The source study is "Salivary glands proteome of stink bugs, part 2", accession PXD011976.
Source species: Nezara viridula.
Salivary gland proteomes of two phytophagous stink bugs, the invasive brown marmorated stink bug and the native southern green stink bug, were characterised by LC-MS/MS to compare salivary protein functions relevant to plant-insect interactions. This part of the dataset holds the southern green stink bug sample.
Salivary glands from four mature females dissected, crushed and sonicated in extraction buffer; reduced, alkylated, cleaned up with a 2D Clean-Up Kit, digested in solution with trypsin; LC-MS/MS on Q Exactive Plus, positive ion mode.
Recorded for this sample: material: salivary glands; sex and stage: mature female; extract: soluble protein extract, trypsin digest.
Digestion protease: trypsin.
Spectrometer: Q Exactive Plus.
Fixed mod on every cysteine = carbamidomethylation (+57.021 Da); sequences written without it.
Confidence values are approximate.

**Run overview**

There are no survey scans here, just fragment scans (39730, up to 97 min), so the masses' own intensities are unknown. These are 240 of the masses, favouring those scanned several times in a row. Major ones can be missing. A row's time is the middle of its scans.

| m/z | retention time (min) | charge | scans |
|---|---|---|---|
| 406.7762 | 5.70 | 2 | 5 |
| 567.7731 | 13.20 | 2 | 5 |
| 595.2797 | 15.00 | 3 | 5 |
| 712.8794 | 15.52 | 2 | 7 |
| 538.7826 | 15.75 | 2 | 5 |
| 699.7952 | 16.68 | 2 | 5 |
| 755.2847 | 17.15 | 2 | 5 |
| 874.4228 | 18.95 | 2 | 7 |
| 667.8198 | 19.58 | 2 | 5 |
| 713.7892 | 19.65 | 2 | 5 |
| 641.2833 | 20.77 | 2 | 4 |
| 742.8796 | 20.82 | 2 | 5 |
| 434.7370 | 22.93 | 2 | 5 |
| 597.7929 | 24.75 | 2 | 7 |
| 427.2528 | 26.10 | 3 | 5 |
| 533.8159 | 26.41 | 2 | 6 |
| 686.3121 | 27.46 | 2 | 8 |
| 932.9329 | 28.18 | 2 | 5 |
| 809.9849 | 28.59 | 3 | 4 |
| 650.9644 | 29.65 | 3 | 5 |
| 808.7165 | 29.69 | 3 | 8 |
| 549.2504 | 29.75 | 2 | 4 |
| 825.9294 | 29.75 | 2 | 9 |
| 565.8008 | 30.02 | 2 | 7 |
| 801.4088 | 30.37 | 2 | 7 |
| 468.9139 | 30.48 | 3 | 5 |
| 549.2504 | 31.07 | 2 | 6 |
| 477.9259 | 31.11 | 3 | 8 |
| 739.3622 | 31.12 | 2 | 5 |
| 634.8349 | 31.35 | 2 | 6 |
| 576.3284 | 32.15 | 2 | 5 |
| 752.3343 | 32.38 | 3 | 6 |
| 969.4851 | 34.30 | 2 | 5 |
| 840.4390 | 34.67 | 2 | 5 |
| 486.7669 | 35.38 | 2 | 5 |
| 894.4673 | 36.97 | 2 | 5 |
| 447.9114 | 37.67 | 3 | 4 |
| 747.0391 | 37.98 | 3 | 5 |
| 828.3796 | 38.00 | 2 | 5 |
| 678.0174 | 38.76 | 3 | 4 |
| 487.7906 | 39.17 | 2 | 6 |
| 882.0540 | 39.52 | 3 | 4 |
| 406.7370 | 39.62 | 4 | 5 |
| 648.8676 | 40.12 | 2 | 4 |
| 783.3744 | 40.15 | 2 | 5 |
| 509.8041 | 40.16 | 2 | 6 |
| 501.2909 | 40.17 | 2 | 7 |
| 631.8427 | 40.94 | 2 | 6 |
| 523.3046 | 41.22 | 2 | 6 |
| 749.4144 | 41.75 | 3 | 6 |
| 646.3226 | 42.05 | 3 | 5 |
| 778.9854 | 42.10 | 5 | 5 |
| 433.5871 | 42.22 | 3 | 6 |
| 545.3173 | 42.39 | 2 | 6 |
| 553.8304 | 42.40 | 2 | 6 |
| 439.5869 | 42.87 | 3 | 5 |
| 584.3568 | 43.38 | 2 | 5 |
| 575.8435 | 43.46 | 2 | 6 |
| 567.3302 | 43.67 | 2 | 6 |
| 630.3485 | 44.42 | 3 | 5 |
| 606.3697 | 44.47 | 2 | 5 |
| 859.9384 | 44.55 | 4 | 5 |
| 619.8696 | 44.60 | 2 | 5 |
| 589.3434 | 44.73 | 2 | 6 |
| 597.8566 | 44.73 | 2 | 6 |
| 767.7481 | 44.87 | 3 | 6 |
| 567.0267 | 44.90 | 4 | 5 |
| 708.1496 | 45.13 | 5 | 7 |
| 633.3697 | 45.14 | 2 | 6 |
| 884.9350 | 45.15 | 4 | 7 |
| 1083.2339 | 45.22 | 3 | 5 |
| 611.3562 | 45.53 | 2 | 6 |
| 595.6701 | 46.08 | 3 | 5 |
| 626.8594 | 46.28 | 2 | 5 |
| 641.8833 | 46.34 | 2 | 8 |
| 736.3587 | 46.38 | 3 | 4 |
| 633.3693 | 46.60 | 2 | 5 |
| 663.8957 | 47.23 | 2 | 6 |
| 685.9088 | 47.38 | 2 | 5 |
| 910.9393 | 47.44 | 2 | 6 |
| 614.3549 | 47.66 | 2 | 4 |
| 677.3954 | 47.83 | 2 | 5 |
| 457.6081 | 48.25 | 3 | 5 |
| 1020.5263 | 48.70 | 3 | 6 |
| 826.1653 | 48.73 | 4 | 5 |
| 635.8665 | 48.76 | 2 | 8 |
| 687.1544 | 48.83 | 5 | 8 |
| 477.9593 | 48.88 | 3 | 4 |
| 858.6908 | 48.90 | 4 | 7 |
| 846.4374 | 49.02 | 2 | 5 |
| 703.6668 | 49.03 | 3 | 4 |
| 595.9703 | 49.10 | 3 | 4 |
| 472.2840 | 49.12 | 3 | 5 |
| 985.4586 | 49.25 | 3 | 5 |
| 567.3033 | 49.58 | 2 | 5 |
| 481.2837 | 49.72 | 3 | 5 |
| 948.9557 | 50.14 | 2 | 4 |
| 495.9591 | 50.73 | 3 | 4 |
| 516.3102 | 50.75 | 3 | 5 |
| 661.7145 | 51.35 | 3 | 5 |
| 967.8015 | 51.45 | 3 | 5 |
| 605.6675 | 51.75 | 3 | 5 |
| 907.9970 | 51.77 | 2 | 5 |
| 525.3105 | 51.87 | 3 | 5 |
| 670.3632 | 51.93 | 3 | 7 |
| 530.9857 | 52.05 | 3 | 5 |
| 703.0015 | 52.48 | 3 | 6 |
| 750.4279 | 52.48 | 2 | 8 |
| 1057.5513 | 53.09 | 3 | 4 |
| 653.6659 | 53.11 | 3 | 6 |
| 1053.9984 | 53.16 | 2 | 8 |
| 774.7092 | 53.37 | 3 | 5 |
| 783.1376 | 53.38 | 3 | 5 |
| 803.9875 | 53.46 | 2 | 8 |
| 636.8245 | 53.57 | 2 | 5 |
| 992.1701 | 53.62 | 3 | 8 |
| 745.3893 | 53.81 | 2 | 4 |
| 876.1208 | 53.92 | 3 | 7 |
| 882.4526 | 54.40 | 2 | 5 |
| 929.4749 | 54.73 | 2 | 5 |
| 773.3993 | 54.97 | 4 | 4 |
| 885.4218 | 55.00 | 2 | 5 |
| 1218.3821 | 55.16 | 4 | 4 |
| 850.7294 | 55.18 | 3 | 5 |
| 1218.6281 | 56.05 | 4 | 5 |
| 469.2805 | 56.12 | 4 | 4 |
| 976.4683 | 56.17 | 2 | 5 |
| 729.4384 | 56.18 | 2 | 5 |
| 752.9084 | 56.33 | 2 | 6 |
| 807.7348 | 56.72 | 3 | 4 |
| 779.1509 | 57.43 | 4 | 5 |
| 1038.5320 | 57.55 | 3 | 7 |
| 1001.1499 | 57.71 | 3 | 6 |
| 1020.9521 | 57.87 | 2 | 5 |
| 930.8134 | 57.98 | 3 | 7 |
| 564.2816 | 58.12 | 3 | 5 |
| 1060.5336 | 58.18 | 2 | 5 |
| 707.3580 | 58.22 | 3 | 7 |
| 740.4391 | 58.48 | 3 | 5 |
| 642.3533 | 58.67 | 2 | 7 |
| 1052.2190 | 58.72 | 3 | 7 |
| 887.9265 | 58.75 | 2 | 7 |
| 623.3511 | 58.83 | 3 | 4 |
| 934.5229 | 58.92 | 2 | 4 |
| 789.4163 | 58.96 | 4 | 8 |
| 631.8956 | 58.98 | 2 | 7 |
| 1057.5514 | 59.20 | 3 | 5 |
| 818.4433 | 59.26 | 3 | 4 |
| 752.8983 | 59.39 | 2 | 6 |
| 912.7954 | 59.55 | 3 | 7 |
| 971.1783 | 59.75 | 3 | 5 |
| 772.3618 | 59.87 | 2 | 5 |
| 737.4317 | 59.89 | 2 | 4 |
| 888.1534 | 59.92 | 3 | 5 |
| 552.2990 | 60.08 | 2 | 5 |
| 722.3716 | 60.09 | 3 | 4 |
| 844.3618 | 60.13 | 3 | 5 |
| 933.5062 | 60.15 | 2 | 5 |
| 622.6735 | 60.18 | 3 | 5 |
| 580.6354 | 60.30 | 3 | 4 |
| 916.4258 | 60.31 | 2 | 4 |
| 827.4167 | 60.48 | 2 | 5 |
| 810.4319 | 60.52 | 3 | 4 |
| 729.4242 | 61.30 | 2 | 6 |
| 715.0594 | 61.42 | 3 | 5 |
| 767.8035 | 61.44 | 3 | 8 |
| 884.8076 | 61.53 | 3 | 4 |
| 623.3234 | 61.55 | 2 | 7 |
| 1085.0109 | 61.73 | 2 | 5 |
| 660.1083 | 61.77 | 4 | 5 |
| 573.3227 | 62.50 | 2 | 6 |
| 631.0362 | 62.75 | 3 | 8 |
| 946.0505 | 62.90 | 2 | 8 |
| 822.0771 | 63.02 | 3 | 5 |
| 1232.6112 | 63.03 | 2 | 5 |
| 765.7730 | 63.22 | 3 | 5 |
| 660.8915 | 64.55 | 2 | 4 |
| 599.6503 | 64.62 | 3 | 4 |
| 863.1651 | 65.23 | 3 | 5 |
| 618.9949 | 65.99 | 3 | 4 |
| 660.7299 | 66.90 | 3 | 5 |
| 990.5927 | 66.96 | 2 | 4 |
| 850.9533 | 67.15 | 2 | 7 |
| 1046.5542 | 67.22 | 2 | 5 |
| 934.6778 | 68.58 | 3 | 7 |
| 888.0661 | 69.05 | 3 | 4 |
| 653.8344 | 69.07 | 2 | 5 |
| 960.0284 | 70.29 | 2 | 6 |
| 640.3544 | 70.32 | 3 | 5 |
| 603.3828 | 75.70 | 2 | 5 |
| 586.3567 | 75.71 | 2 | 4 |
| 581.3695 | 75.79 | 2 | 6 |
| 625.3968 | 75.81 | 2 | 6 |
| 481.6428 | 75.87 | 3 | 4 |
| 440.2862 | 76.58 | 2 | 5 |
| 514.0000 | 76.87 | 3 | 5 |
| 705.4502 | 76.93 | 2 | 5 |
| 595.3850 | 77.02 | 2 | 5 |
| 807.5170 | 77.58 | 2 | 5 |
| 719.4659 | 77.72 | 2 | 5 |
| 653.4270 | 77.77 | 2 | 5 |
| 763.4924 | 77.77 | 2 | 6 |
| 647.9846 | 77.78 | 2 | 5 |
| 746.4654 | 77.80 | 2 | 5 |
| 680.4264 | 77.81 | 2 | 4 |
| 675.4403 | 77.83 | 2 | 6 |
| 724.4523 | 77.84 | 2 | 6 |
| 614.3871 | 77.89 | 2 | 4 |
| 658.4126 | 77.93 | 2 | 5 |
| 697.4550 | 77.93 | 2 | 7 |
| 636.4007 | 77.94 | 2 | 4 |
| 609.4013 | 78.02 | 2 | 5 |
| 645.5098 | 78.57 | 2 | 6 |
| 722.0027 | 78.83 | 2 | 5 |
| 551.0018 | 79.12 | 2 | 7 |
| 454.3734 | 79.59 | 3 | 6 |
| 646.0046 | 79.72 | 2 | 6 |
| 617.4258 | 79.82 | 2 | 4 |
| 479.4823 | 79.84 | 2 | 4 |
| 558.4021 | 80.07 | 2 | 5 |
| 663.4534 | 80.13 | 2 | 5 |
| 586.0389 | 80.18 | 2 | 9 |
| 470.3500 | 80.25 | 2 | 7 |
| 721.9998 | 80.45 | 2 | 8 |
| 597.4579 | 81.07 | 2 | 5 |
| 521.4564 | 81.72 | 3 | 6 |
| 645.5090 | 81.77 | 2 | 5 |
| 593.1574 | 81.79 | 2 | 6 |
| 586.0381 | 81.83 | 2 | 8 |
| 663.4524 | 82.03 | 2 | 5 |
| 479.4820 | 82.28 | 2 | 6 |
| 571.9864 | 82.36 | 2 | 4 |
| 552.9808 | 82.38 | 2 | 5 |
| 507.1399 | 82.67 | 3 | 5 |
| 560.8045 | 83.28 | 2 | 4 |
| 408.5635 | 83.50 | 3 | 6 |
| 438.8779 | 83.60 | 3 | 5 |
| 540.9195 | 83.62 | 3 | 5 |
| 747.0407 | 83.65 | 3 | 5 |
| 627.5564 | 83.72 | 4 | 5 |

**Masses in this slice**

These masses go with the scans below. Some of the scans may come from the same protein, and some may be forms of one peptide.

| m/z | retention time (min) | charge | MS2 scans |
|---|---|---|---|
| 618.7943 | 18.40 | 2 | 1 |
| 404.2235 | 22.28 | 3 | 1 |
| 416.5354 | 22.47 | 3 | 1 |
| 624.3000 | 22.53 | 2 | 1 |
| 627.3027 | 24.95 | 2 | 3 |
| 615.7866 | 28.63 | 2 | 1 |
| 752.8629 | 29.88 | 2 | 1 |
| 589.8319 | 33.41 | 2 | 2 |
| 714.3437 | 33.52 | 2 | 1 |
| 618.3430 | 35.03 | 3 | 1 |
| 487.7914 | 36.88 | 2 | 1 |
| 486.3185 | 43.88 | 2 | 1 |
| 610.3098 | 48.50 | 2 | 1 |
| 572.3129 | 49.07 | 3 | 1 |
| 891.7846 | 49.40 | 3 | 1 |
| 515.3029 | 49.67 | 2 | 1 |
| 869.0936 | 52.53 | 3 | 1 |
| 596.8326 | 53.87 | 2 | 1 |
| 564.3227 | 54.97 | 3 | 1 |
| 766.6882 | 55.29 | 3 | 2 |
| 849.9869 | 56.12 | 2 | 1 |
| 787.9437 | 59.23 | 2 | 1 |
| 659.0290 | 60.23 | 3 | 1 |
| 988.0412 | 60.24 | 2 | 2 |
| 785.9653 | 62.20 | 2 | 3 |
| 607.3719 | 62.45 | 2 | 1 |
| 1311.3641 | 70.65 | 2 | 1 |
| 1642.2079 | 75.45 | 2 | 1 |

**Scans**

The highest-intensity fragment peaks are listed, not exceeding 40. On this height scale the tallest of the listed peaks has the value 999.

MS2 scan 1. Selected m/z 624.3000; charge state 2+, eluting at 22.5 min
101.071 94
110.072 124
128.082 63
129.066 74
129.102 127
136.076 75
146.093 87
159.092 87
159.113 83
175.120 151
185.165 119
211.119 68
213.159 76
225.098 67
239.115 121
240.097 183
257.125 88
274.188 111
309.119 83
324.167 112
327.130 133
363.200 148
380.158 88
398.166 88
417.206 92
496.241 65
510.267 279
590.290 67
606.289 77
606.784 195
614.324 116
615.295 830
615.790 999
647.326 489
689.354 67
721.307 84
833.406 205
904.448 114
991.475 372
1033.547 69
Assignment: QQSAWHFSTR
Confidence: 99%
Protein: RRM domain-containing protein (NEZAVI_LOCUS9636, A0A9P0HE87)
Explained peaks:
175.120	y1
363.200	y3
510.267	y4
647.326	y5
324.167	y5++
833.406	y6
417.206	y6++
904.448	y7
991.475	y8
496.241	y8++
257.125	b2
239.115	b2-H2O
240.097	b2-NH3
327.130	b3-NH3
398.166	b4-NH3
721.307	b6-NH3
101.071	a1
615.295	precursor-H2O++
615.790	precursor-NH3++
110.072	Imm-H
159.092	Imm-W

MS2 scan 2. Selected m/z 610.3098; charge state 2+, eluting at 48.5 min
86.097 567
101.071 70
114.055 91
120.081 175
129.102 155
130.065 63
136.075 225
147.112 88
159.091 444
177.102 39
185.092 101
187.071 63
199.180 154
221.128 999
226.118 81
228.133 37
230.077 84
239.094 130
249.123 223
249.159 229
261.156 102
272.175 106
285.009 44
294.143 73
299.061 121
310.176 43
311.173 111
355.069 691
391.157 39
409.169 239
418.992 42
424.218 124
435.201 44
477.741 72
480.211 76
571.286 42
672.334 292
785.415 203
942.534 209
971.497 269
Assignment: TFWITFYNK
Confidence: 99%
Protein: Farnesoic acid O-methyl transferase domain-containing protein (NEZAVI_LOCUS3659, A0A9P0H3M0)
Explained peaks:
147.112	y1
261.156	y2
424.218	y3
571.286	y4
672.334	y5
785.415	y6
971.497	y7
249.123	b2
435.201	b3
129.102	y1-H2O
477.741	y7-NH3++
221.128	a2
86.097	Imm-L/I
120.081	Imm-F
136.075	Imm-Y
159.091	Imm-W

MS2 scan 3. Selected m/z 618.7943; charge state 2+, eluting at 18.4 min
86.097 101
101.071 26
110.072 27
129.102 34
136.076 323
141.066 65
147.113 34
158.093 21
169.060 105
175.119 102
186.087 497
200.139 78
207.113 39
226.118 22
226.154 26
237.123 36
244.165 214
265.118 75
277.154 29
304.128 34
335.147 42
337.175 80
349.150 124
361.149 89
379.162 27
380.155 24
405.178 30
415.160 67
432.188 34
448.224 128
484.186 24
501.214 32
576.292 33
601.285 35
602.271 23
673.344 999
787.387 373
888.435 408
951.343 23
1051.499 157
Assignment: ANYTNPQLCR
Confidence: 99%
Protein: Leucine-rich PPR motif-containing protein, mitochondrial (NEZAVI_LOCUS12361, A0A9P0HKJ4)
Explained peaks:
175.119	y1
335.147	y2
576.292	y4
673.344	y5
337.175	y5++
787.387	y6
888.435	y7
1051.499	y8
186.087	b2
349.150	b3
169.060	b2-NH3
432.188	b4-H2O
158.093	a2
226.118	int(PQ)
237.123	int(YT-CO)
265.118	int(YT)
361.149	int(NYT-H2O)
379.162	int(NYT)
86.097	Imm-L/I
101.071	Imm-Q
136.076	Imm-Y

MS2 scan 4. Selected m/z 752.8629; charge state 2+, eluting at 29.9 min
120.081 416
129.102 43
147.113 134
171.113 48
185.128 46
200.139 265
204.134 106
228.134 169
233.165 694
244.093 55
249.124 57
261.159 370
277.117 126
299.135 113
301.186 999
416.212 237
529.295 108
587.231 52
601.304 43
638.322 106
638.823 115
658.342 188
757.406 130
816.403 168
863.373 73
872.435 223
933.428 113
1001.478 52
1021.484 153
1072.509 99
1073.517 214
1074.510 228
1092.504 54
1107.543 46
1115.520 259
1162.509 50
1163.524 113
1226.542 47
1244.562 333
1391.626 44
Assignment: IFENEDVEIDPGK
Confidence: 99%
Protein: Leucine-rich PPR motif-containing protein, mitochondrial (NEZAVI_LOCUS12361, A0A9P0HKJ4)
Explained peaks:
147.113	y1
204.134	y2
301.186	y3
416.212	y4
529.295	y5
658.342	y6
757.406	y7
872.435	y8
1001.478	y9
1115.520	y10
1244.562	y11
1391.626	y12
261.159	b2
129.102	y1-H2O
1226.542	y11-H2O
233.165	a2
244.093	int(EN)
249.124	int(FE-CO)
277.117	int(FE)
120.081	Imm-F

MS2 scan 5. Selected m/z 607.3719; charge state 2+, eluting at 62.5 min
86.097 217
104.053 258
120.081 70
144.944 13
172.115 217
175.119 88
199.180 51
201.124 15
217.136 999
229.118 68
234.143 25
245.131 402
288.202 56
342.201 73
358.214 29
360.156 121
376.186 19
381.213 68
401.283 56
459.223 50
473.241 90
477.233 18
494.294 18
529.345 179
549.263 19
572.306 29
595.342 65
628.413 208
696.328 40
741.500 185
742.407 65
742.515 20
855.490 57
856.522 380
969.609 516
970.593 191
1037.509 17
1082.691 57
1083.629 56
Assignment: MLLDLVQLLR
Confidence: 99%
Protein: Leucine-rich PPR motif-containing protein, mitochondrial (NEZAVI_LOCUS12361, A0A9P0HKJ4)
Explained peaks:
175.119	y1
288.202	y2
401.283	y3
529.345	y4
628.413	y5
741.500	y6
856.522	y7
969.609	y8
1082.691	y9
245.131	b2
358.214	b3
473.241	b4
217.136	a2
201.124	int(LD-CO)
229.118	int(LD)
342.201	int(LLD)
86.097	Imm-L/I
104.053	Imm-M
Likely co-fragmented peptide: MLDLFTIFSK/2 at m/z 607.83, with y2 234.143, b3 360.156, y3 381.213, y4 494.294, y5 595.342, y6 742.407, y7 855.490

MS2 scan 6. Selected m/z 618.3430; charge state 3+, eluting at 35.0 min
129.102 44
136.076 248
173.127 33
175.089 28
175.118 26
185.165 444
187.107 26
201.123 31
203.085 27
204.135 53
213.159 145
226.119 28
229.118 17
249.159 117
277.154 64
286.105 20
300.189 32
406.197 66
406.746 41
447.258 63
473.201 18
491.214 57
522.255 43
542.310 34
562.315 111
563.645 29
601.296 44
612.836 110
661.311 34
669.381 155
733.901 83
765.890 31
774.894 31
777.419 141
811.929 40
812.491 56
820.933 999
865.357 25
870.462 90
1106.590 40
Assignment: LVSSELTPLELERPNR
Confidence: 99%
Protein: Leucine-rich PPR motif-containing protein, mitochondrial (NEZAVI_LOCUS12361, A0A9P0HKJ4)
Explained peaks:
175.118	y1
542.310	y4
562.315	y9++
612.836	y10++
669.381	y11++
733.901	y12++
777.419	y13++
820.933	y14++
870.462	y15++
213.159	b2
300.189	b3
1106.590	y9-NH3
811.929	y14-H2O++
185.165	a2
187.107	int(VS)

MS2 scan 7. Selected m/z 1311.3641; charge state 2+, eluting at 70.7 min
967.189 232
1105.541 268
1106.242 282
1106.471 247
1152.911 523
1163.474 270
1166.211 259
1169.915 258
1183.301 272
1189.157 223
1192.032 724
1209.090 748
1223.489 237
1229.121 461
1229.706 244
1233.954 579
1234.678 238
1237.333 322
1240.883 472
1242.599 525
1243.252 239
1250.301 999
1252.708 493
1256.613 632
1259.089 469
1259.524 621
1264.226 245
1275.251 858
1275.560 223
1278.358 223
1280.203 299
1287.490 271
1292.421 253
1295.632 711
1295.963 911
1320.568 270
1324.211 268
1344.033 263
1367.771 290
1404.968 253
Assignment: none found

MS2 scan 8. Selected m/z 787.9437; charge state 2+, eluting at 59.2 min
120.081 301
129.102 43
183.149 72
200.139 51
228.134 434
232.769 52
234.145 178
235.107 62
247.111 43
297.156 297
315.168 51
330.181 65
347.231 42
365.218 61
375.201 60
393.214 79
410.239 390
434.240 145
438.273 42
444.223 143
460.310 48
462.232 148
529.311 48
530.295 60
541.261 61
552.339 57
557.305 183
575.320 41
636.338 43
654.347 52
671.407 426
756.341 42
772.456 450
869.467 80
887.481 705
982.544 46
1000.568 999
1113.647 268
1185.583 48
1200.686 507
Assignment: GGIFSILDTPNLLSK
Confidence: 99%
Protein: Leucine-rich PPR motif-containing protein, mitochondrial (NEZAVI_LOCUS12361, A0A9P0HKJ4)
Explained peaks:
234.145	y2
347.231	y3
460.310	y4
671.407	y6
772.456	y7
887.481	y8
1000.568	y9
1113.647	y10
1200.686	y11
228.134	b3
375.201	b4
462.232	b5
575.320	b6
129.102	y1-H2O
869.467	y8-H2O
982.544	y9-H2O
444.223	b5-H2O
557.305	b6-H2O
200.139	a3
434.240	a5
235.107	int(FS)
438.273	int(PNLL)
120.081	Imm-F

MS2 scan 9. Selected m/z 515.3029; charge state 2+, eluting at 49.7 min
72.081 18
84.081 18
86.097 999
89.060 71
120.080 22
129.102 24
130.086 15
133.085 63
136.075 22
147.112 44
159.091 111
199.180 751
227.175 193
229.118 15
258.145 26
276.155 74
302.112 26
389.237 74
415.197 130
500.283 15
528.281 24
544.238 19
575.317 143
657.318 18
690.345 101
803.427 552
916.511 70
Assignment: LILDWLEK
Confidence: 99%
Protein: Leucine-rich PPR motif-containing protein, mitochondrial (NEZAVI_LOCUS12361, A0A9P0HKJ4)
Explained peaks:
147.112	y1
276.155	y2
389.237	y3
575.317	y4
690.345	y5
803.427	y6
916.511	y7
227.175	b2
129.102	y1-H2O
130.086	y1-NH3
258.145	y2-H2O
199.180	a2
229.118	int(LD)
302.112	int(DW)
415.197	int(LDW)
528.281	int(ILDW)
544.238	int(DWLE)
84.081	Imm-K-NH3
86.097	Imm-L/I
159.091	Imm-W

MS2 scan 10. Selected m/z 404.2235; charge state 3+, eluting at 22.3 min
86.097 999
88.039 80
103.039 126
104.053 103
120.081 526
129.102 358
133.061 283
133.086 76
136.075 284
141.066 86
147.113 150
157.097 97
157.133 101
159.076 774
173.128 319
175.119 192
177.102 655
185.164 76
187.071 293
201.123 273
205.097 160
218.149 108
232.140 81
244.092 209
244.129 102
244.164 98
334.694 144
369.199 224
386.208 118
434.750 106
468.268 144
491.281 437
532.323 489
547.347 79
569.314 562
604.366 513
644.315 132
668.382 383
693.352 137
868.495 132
Assignment: DAGVSLVTVHGR
Confidence: 99%
Protein: tRNA-dihydrouridine(47) synthase [NAD(P)(+)] (NEZAVI_LOCUS5123, A0A9P0E9H5)
Explained peaks:
175.119	y1
232.140	y2
369.199	y3
468.268	y4
569.314	y5
668.382	y6
334.694	y6++
868.495	y8
434.750	y8++
187.071	b2
244.092	b3
88.039	a1
159.076	a2
129.102	int(GV-CO)
157.097	int(GV)
173.128	int(SL-CO)
201.123	int(SL)
244.129	int(GVS)
86.097	Imm-L/I

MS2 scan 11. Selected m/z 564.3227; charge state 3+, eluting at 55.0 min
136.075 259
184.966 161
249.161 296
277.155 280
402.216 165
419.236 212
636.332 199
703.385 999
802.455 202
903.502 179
Assignment: LYLSPLTTVGNLPFR
Confidence: 90%
Protein: tRNA-dihydrouridine(47) synthase [NAD(P)(+)] (NEZAVI_LOCUS5123, A0A9P0E9H5)
Explained peaks:
419.236	y3
703.385	y6
802.455	y7
903.502	y8
277.155	b2
402.216	y3-NH3
249.161	a2
136.075	Imm-Y

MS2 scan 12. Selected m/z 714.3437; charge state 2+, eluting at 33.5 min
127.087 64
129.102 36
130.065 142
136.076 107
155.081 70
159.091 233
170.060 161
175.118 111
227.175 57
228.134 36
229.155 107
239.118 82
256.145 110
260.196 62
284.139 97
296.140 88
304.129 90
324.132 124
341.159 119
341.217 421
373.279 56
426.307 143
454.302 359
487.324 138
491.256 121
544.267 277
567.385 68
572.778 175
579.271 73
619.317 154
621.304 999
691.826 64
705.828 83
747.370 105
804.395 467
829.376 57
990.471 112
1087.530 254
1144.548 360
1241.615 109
Assignment: WPGPWGQQSTQR
Confidence: 99%
Protein: RRM domain-containing protein (NEZAVI_LOCUS9636, A0A9P0HE87)
Explained peaks:
175.118	y1
491.256	y4
619.317	y5
747.370	y6
804.395	y7
990.471	y8
1087.530	y9
544.267	y9++
1144.548	y10
572.778	y10++
621.304	y11++
284.139	b2
341.159	b3
256.145	a2
705.828	precursor-NH3++
127.087	int(PG-CO)
155.081	int(PG)
159.091	Imm-W

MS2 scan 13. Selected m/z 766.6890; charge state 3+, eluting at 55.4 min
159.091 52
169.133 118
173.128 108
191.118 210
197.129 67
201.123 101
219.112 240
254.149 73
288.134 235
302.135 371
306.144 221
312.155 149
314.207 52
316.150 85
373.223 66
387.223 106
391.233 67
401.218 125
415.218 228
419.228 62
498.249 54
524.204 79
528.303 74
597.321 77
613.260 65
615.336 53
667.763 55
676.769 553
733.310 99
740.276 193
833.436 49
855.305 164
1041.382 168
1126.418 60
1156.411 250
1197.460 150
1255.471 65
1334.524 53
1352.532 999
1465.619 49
Assignment: unknown

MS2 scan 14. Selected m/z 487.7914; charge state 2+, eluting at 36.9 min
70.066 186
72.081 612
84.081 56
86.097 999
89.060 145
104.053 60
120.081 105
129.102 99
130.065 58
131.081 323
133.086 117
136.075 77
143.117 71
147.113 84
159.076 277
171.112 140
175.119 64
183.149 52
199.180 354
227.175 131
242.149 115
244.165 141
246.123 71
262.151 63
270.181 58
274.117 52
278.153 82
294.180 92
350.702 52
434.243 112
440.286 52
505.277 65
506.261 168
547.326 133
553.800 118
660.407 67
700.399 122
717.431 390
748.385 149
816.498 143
Assignment: SAVGILGVMK
Confidence: 90%
Protein: Leucine-rich PPR motif-containing protein, mitochondrial (NEZAVI_LOCUS12361, A0A9P0HKJ4)
Explained peaks:
147.113	y1
278.153	y2
434.243	y4
547.326	y5
660.407	y6
717.431	y7
816.498	y8
159.076	b2
129.102	y1-H2O
700.399	y7-NH3
350.702	y7-NH3++
131.081	a2
143.117	int(AV-CO)
171.112	int(AV)
199.180	int(IL-CO)
227.175	int(IL)
270.181	int(VGI)
72.081	Imm-V
84.081	Imm-K-NH3
86.097	Imm-L/I
104.053	Imm-M

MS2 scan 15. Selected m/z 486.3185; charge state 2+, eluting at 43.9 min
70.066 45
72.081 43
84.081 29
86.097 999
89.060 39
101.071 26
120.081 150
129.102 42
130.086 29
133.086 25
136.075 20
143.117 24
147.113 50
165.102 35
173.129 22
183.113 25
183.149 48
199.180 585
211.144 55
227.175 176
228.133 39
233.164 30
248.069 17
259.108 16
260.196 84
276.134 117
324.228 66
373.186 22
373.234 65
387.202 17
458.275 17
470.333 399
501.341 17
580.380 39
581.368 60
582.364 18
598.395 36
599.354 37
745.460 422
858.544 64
Assignment: LLFQPILK
Confidence: 99%
Protein: Leucine-rich PPR motif-containing protein, mitochondrial (NEZAVI_LOCUS12361, A0A9P0HKJ4)
Explained peaks:
147.113	y1
260.196	y2
470.333	y4
598.395	y5
745.460	y6
373.234	y6++
858.544	y7
227.175	b2
599.354	b5
129.102	y1-H2O
130.086	y1-NH3
581.368	y5-NH3
199.180	a2
183.149	int(PI-CO)
211.144	int(PI)
276.134	int(FQ)
324.228	int(PIL)
373.186	int(FQP)
70.066	Imm-P
84.081	Imm-K-NH3
86.097	Imm-L/I
101.071	Imm-Q
120.081	Imm-F

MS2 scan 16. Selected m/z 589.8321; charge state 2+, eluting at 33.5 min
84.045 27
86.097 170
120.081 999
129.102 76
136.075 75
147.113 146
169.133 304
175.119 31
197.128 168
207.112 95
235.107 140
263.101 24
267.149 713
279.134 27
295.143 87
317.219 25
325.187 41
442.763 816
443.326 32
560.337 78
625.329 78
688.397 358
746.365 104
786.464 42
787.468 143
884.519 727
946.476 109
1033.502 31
Assignment: FFPVQTQALK
Confidence: 99%
Protein: Farnesoic acid O-methyl transferase domain-containing protein (NEZAVI_LOCUS3659, A0A9P0H3M0)
Explained peaks:
147.113	y1
560.337	y5
688.397	y6
787.468	y7
884.519	y8
442.763	y8++
295.143	b2
129.102	y1-H2O
267.149	a2
169.133	int(PV-CO)
197.128	int(PV)
325.187	int(PVQ)
625.329	int(PVQTQA)
84.045	Imm-Q-NH3
86.097	Imm-L/I
120.081	Imm-F

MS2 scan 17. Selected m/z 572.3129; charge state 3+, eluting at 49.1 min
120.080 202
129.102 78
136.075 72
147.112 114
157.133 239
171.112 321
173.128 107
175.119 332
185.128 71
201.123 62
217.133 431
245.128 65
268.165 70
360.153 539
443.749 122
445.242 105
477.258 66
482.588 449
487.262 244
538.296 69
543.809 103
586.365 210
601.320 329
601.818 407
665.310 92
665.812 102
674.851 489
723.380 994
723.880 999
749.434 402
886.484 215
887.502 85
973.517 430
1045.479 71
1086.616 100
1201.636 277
Assignment: LGVPFDISHYNALLR
Confidence: 99%
Protein: Leucine-rich PPR motif-containing protein, mitochondrial (NEZAVI_LOCUS12361, A0A9P0HKJ4)
Explained peaks:
175.119	y1
586.365	y5
749.434	y6
886.484	y7
443.749	y7++
973.517	y8
487.262	y8++
1086.616	y9
543.809	y9++
1201.636	y10
601.320	y10++
674.851	y11++
723.380	y12++
482.588	y12+++
171.112	b2
157.133	int(AL-CO)
173.128	int(IS-CO)
185.128	int(AL)
201.123	int(IS)
217.133	int(PF-CO)
245.128	int(PF)
360.153	int(PFD)
120.080	Imm-F
136.075	Imm-Y
601.818	y10++ isotope
723.880	y12++ isotope

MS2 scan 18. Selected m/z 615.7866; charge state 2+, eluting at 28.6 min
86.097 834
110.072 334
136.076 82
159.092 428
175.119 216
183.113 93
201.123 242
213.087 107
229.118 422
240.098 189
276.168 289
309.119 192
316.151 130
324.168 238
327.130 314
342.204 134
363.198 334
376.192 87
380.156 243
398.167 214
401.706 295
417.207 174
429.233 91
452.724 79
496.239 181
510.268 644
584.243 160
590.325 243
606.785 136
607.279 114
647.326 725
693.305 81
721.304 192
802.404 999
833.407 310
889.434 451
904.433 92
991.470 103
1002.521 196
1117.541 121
Relative to scan 1, this peptide measures about 17.03 Da lighter. The peaks in common include that scan's y4, y5, y5++, y6, y6++, y7, y8 and y8++. Moved by the same mass: that scan's b2 to 240.098.
Assignment: (pyro)-QQSAWHFSTR
Confidence: 99%
Protein: RRM domain-containing protein (NEZAVI_LOCUS9636, A0A9P0HE87)
Explained peaks:
175.119	y1
276.168	y2
363.198	y3
510.268	y4
647.326	y5
324.168	y5++
833.407	y6
417.207	y6++
904.433	y7
452.724	y7++
991.470	y8
496.239	y8++
240.098	b2
327.130	b3
398.167	b4
584.243	b5
721.304	b6
309.119	b3-H2O
380.156	b4-H2O
693.305	a6
606.785	precursor-H2O++
607.279	precursor-NH3++
110.072	Imm-H
159.092	Imm-W

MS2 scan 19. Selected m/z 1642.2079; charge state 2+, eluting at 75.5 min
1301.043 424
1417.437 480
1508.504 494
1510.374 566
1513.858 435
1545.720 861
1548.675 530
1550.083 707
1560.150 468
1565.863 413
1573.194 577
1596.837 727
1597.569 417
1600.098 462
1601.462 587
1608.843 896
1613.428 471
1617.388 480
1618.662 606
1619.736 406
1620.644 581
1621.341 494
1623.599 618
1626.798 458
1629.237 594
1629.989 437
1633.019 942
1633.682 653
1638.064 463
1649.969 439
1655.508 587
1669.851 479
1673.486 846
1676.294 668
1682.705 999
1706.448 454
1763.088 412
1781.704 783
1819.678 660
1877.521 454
Assignment: unknown

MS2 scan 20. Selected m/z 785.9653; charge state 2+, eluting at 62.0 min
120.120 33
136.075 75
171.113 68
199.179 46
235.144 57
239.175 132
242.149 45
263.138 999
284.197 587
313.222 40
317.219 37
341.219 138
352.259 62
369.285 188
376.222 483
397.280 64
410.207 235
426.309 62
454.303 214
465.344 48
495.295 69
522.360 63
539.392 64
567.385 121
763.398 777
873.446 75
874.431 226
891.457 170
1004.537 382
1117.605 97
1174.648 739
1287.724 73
Assignment: LGLIGLLQPFSDGIK
Confidence: 99%
Protein: NADH-ubiquinone oxidoreductase chain 1 (ND1, B7S648)
Explained peaks:
317.219	y3
763.398	y7
891.457	y8
1004.537	y9
1174.648	y11
1287.724	y12
171.113	b2
284.197	b3
397.280	b4
454.303	b5
567.385	b6
873.446	y8-H2O
874.431	y8-NH3
369.285	a4
426.309	a5
539.392	a6
242.149	int(LQ)
341.219	int(GLIG)

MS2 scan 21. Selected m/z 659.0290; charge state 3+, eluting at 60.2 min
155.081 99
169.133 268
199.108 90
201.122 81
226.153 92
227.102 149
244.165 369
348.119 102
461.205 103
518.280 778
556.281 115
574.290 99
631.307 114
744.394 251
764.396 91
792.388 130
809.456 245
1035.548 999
Assignment: ISEMLLGPVPEGFTFLPK
Confidence: 90%
Protein: tRNA-dihydrouridine(47) synthase [NAD(P)(+)] (NEZAVI_LOCUS5123, A0A9P0E9H5)
Explained peaks:
244.165	y2
809.456	y7
1035.548	y9
518.280	y9++
201.122	b2
461.205	b4
574.290	b5
744.394	b7
226.153	y2-H2O
556.281	b5-H2O
155.081	int(GP)
199.108	int(PE-CO)
227.102	int(PE)
348.119	int(SEM)

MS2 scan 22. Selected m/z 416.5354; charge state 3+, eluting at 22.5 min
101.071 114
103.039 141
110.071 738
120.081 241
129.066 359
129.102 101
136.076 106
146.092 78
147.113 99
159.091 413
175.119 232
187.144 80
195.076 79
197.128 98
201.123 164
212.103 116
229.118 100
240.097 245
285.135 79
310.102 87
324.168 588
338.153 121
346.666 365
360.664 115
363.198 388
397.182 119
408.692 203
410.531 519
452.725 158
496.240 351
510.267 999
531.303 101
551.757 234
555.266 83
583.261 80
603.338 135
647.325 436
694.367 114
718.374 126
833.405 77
Same neutral mass as scan 1, at another charge and at about the same time. Shared peaks include scan 1's y1, y3, y4, y5, y5++, y6 and y8++.
Assignment: QQSAWHFSTR
Confidence: 99%
Protein: RRM domain-containing protein (NEZAVI_LOCUS9636, A0A9P0HE87)
Explained peaks:
175.119	y1
363.198	y3
510.267	y4
647.325	y5
324.168	y5++
833.405	y6
452.725	y7++
496.240	y8++
408.692	y6-NH3++
551.757	y9-NH3++
240.097	b2-NH3
397.182	b4-H2O
583.261	b5-H2O
360.664	b6-H2O++
101.071	a1
410.531	precursor-H2O+++
285.135	int(HF)
110.071	Imm-H
120.081	Imm-F
159.091	Imm-W

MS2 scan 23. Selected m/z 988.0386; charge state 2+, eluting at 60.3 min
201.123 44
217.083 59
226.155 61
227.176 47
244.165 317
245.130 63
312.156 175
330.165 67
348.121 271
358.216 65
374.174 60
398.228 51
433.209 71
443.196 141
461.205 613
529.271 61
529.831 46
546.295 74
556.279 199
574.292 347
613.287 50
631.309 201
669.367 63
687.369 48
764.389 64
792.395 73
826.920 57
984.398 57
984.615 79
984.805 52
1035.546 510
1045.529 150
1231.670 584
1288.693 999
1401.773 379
The same neutral mass as scan 21, at another charge and at about the same time. The peaks in common include that scan's b2, b4, b5, y2 and y9.
Assignment: ISEMLLGPVPEGFTFLPK
Confidence: 90%
Protein: tRNA-dihydrouridine(47) synthase [NAD(P)(+)] (NEZAVI_LOCUS5123, A0A9P0E9H5)
Explained peaks:
244.165	y2
1035.546	y9
1231.670	y11
1288.693	y12
1401.773	y13
201.123	b2
330.165	b3
461.205	b4
574.292	b5
687.369	b6
226.155	y2-H2O
312.156	b3-H2O
443.196	b4-H2O
556.279	b5-H2O
669.367	b6-H2O
433.209	a4
546.295	a5
217.083	int(SE)
227.176	int(LL)
245.130	int(ML)
348.121	int(SEM)
358.216	int(MLL)
374.174	int(EML)

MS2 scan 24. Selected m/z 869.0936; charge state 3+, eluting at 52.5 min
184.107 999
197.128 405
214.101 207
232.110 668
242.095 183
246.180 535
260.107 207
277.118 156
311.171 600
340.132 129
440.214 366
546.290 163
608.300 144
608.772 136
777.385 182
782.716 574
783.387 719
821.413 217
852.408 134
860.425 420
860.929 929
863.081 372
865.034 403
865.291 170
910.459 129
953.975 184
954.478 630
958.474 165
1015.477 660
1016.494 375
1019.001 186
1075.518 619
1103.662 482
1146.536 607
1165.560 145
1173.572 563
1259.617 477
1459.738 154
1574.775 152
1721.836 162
Assignment: QMPVNESVFNSLIMGHFQANDVK
Confidence: 99%
Protein: Leucine-rich PPR motif-containing protein, mitochondrial (NEZAVI_LOCUS12361, A0A9P0HKJ4)
Explained peaks:
246.180	y2
546.290	y5
821.413	y7
958.474	y8
1015.477	y9
1259.617	y11
860.929	y15++
910.459	y16++
953.975	y17++
1075.518	y19++
1173.572	y21++
782.716	y21+++
260.107	b2
1146.536	b10
1459.738	b13
852.408	y15-NH3++
242.095	b2-H2O
340.132	b3-NH3
232.110	a2
863.081	precursor-H2O+++
197.128	int(PV)
311.171	int(PVN)
440.214	int(PVNE)

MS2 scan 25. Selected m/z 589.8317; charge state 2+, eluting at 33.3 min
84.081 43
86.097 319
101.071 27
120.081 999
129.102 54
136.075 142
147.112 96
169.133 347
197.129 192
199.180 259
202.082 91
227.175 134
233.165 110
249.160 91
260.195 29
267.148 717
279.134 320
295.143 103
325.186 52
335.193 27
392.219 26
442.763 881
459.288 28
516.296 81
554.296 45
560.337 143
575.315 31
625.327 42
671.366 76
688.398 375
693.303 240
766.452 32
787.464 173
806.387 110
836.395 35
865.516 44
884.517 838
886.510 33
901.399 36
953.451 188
The same precursor as scan 16 and at about the same time. Shared peaks include scan 16's b2, y1, y5, y6, y7, y8 and y8++.
Assignment: FFPVQTQALK
Confidence: 99%
Protein: Farnesoic acid O-methyl transferase domain-containing protein (NEZAVI_LOCUS3659, A0A9P0H3M0)
Explained peaks:
147.112	y1
260.195	y2
459.288	y4
560.337	y5
688.398	y6
787.464	y7
884.517	y8
442.763	y8++
516.296	y9++
295.143	b2
129.102	y1-H2O
671.366	y6-NH3
267.148	a2
169.133	int(PV-CO)
197.129	int(PV)
325.186	int(PVQ)
625.327	int(PVQTQA)
84.081	Imm-K-NH3
86.097	Imm-L/I
101.071	Imm-Q
120.081	Imm-F
Likely co-fragmented peptide: LIFIGEGDTSK/2 at m/z 590.32, with b2 227.175, y3 335.193, y7 693.303, y8 806.387, y9 953.451

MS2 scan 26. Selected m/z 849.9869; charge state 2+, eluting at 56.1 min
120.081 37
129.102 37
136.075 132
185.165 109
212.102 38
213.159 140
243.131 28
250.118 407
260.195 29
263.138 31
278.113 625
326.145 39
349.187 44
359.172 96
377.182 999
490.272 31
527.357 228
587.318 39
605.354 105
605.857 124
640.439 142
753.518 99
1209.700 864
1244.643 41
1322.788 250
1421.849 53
Assignment: NYVLPNNMLLGPLLK
Confidence: 99%
Protein: Leucine-rich PPR motif-containing protein, mitochondrial (NEZAVI_LOCUS12361, A0A9P0HKJ4)
Explained peaks:
260.195	y2
527.357	y5
640.439	y6
753.518	y7
1209.700	y11
605.354	y11++
1322.788	y12
1421.849	y13
278.113	b2
377.182	b3
490.272	b4
587.318	b5
129.102	y1-H2O
359.172	b3-H2O
250.118	a2
349.187	a3
185.165	int(VL-CO)
212.102	int(PN)
213.159	int(VL)
263.138	int(YV)
326.145	int(PNN)
136.075	Imm-Y
605.857	y11++ isotope

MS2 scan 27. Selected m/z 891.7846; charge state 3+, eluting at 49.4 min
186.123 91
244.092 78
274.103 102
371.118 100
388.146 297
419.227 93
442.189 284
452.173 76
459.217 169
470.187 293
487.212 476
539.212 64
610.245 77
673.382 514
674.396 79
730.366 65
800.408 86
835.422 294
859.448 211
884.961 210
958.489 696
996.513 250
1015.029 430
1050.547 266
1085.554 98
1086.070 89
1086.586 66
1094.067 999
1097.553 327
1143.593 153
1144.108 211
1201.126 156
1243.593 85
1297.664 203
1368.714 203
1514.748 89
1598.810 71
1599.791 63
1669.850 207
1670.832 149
Assignment: SGENVSAIFVATEASLTHGEPQTSLK
Confidence: 99%
Protein: Leucine-rich PPR motif-containing protein, mitochondrial (NEZAVI_LOCUS12361, A0A9P0HKJ4)
Explained peaks:
673.382	y6
859.448	y8
996.513	y9
1097.553	y10
1297.664	y12
1368.714	y13
1598.810	y15
1669.850	y16
835.422	y16++
884.961	y17++
958.489	y18++
1015.029	y19++
1050.547	y20++
1094.067	y21++
1143.593	y22++
274.103	b3
388.146	b4
487.212	b5
1085.554	y21-NH3++
371.118	b4-NH3
470.187	b5-NH3
459.217	a5
244.092	int(EN)
419.227	int(SAIF)

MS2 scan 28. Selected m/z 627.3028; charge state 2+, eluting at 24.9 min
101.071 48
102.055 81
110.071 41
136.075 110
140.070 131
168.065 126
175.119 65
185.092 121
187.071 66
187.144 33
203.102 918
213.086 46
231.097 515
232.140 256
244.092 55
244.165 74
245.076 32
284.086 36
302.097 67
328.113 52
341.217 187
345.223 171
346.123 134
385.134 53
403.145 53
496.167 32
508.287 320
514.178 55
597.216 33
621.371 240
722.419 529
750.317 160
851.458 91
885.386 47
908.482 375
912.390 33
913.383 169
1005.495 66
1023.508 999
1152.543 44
Assignment: TEDGETLYIGR
Confidence: 99%
Protein: Farnesoic acid O-methyl transferase domain-containing protein (NEZAVI_LOCUS3659, A0A9P0H3M0)
Explained peaks:
175.119	y1
232.140	y2
345.223	y3
508.287	y4
621.371	y5
722.419	y6
851.458	y7
908.482	y8
1023.508	y9
1152.543	y10
231.097	b2
346.123	b3
403.145	b4
1005.495	y9-H2O
213.086	b2-H2O
328.113	b3-H2O
385.134	b4-H2O
514.178	b5-H2O
203.102	a2
187.071	int(GE)
245.076	int(ED)
284.086	int(EDG-H2O)
302.097	int(EDG)
102.055	Imm-E
136.075	Imm-Y

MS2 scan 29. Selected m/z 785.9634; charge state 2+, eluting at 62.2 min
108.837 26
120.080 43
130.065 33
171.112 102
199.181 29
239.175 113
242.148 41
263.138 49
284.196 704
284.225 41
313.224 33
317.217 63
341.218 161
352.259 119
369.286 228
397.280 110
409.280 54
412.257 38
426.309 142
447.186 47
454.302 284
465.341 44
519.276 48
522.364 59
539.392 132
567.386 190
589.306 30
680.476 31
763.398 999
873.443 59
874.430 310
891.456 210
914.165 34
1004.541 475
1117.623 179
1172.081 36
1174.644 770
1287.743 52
Same precursor as scan 20 and at about the same time. The peaks in common include that scan's b4, b5, b6, y3, y7, y8, y9 and y11.
Assignment: LGLIGLLQPFSDGIK
Confidence: 99%
Protein: NADH-ubiquinone oxidoreductase chain 1 (ND1, B7S648)
Explained peaks:
317.217	y3
519.276	y5
763.398	y7
891.456	y8
1004.541	y9
1117.623	y10
1174.644	y11
171.112	b2
284.196	b3
397.280	b4
454.302	b5
567.386	b6
680.476	b7
873.443	y8-H2O
874.430	y8-NH3
369.286	a4
426.309	a5
539.392	a6
242.148	int(LQ)
341.218	int(GLIG)
412.257	int(GLLQ)
447.186	int(PFSD)
120.080	Imm-F

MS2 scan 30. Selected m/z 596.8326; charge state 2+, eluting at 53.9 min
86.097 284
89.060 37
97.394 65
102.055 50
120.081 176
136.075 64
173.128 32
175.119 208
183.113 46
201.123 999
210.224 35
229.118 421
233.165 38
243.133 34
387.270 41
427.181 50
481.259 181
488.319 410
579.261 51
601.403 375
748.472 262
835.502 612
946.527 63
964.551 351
Assignment: DLESFITLVR
Confidence: 99%
Protein: Leucine-rich PPR motif-containing protein, mitochondrial (NEZAVI_LOCUS12361, A0A9P0HKJ4)
Explained peaks:
175.119	y1
387.270	y3
488.319	y4
601.403	y5
748.472	y6
835.502	y7
964.551	y8
229.118	b2
946.527	y8-H2O
427.181	b4-H2O
201.123	a2
243.133	int(LE)
86.097	Imm-L/I
102.055	Imm-E
120.081	Imm-F

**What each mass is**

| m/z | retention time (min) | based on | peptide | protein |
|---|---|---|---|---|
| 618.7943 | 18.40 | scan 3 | ANYTNPQLCR | Leucine-rich PPR motif-containing protein, mitochondrial (A0A9P0HKJ4) |
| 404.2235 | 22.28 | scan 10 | DAGVSLVTVHGR | tRNA-dihydrouridine(47) synthase [NAD(P)(+)] (A0A9P0E9H5) |
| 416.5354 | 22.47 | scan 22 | QQSAWHFSTR | RRM domain-containing protein (A0A9P0HE87) |
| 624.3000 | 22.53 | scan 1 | QQSAWHFSTR | RRM domain-containing protein (A0A9P0HE87) |
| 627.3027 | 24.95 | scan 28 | TEDGETLYIGR | Farnesoic acid O-methyl transferase domain-containing protein (A0A9P0H3M0) |
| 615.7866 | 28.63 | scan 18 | (pyro)-QQSAWHFSTR | RRM domain-containing protein (A0A9P0HE87) |
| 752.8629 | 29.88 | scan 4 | IFENEDVEIDPGK | Leucine-rich PPR motif-containing protein, mitochondrial (A0A9P0HKJ4) |
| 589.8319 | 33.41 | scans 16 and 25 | FFPVQTQALK | Farnesoic acid O-methyl transferase domain-containing protein (A0A9P0H3M0) |
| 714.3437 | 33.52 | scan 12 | WPGPWGQQSTQR | RRM domain-containing protein (A0A9P0HE87) |
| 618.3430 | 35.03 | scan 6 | LVSSELTPLELERPNR | Leucine-rich PPR motif-containing protein, mitochondrial (A0A9P0HKJ4) |
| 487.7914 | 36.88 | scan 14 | SAVGILGVMK | Leucine-rich PPR motif-containing protein, mitochondrial (A0A9P0HKJ4) |
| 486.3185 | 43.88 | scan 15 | LLFQPILK | Leucine-rich PPR motif-containing protein, mitochondrial (A0A9P0HKJ4) |
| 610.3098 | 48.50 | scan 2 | TFWITFYNK | Farnesoic acid O-methyl transferase domain-containing protein (A0A9P0H3M0) |
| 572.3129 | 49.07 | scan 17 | LGVPFDISHYNALLR | Leucine-rich PPR motif-containing protein, mitochondrial (A0A9P0HKJ4) |
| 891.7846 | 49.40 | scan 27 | SGENVSAIFVATEASLTHGEPQTSLK | Leucine-rich PPR motif-containing protein, mitochondrial (A0A9P0HKJ4) |
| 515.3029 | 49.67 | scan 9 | LILDWLEK | Leucine-rich PPR motif-containing protein, mitochondrial (A0A9P0HKJ4) |
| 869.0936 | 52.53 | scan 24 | QMPVNESVFNSLIMGHFQANDVK | Leucine-rich PPR motif-containing protein, mitochondrial (A0A9P0HKJ4) |
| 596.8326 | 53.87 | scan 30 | DLESFITLVR | Leucine-rich PPR motif-containing protein, mitochondrial (A0A9P0HKJ4) |
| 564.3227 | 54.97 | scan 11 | LYLSPLTTVGNLPFR | tRNA-dihydrouridine(47) synthase [NAD(P)(+)] (A0A9P0E9H5) |
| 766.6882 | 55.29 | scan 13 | unknown | - |
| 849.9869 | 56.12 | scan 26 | NYVLPNNMLLGPLLK | Leucine-rich PPR motif-containing protein, mitochondrial (A0A9P0HKJ4) |
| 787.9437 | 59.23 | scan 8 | GGIFSILDTPNLLSK | Leucine-rich PPR motif-containing protein, mitochondrial (A0A9P0HKJ4) |
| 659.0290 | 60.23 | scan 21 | ISEMLLGPVPEGFTFLPK | tRNA-dihydrouridine(47) synthase [NAD(P)(+)] (A0A9P0E9H5) |
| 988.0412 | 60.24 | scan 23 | ISEMLLGPVPEGFTFLPK | tRNA-dihydrouridine(47) synthase [NAD(P)(+)] (A0A9P0E9H5) |
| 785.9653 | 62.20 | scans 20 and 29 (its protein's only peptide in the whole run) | LGLIGLLQPFSDGIK | ND1 (rests on one peptide) |
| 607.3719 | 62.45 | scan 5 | MLLDLVQLLR | Leucine-rich PPR motif-containing protein, mitochondrial (A0A9P0HKJ4) |
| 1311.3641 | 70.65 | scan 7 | unknown | - |
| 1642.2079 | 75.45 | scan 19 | unknown | - |

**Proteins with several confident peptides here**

- Scans 1, 12, 18 and 22: 2 peptides of RRM domain-containing protein (NEZAVI_LOCUS9636, A0A9P0HE87). These scans cover residues 512-523 and 532-541 of its 550 residues.
- Scans 2, 16, 25 and 28: 3 peptides of Farnesoic acid O-methyl transferase domain-containing protein (NEZAVI_LOCUS3659, A0A9P0H3M0). These scans cover residues 55-64, 127-135 and 292-302 of its 342 residues.
- Scans 3, 4, 5, 6, 8, 9, 14, 15, 17, 24, 26, 27 and 30: 13 peptides of Leucine-rich PPR motif-containing protein, mitochondrial (NEZAVI_LOCUS12361, A0A9P0HKJ4). These scans cover residues 130-144, 201-233, 376-401, 507-516, 527-536, 552-561, 610-625, 711-723, 793-807, 1060-1067, 1153-1167 and 1213-1220 of its 1336 residues.
- Scans 10, 11, 21 and 23: 3 peptides of tRNA-dihydrouridine(47) synthase [NAD(P)(+)] (NEZAVI_LOCUS5123, A0A9P0E9H5). These scans cover residues 217-231, 366-377 and 538-555 of its 562 residues.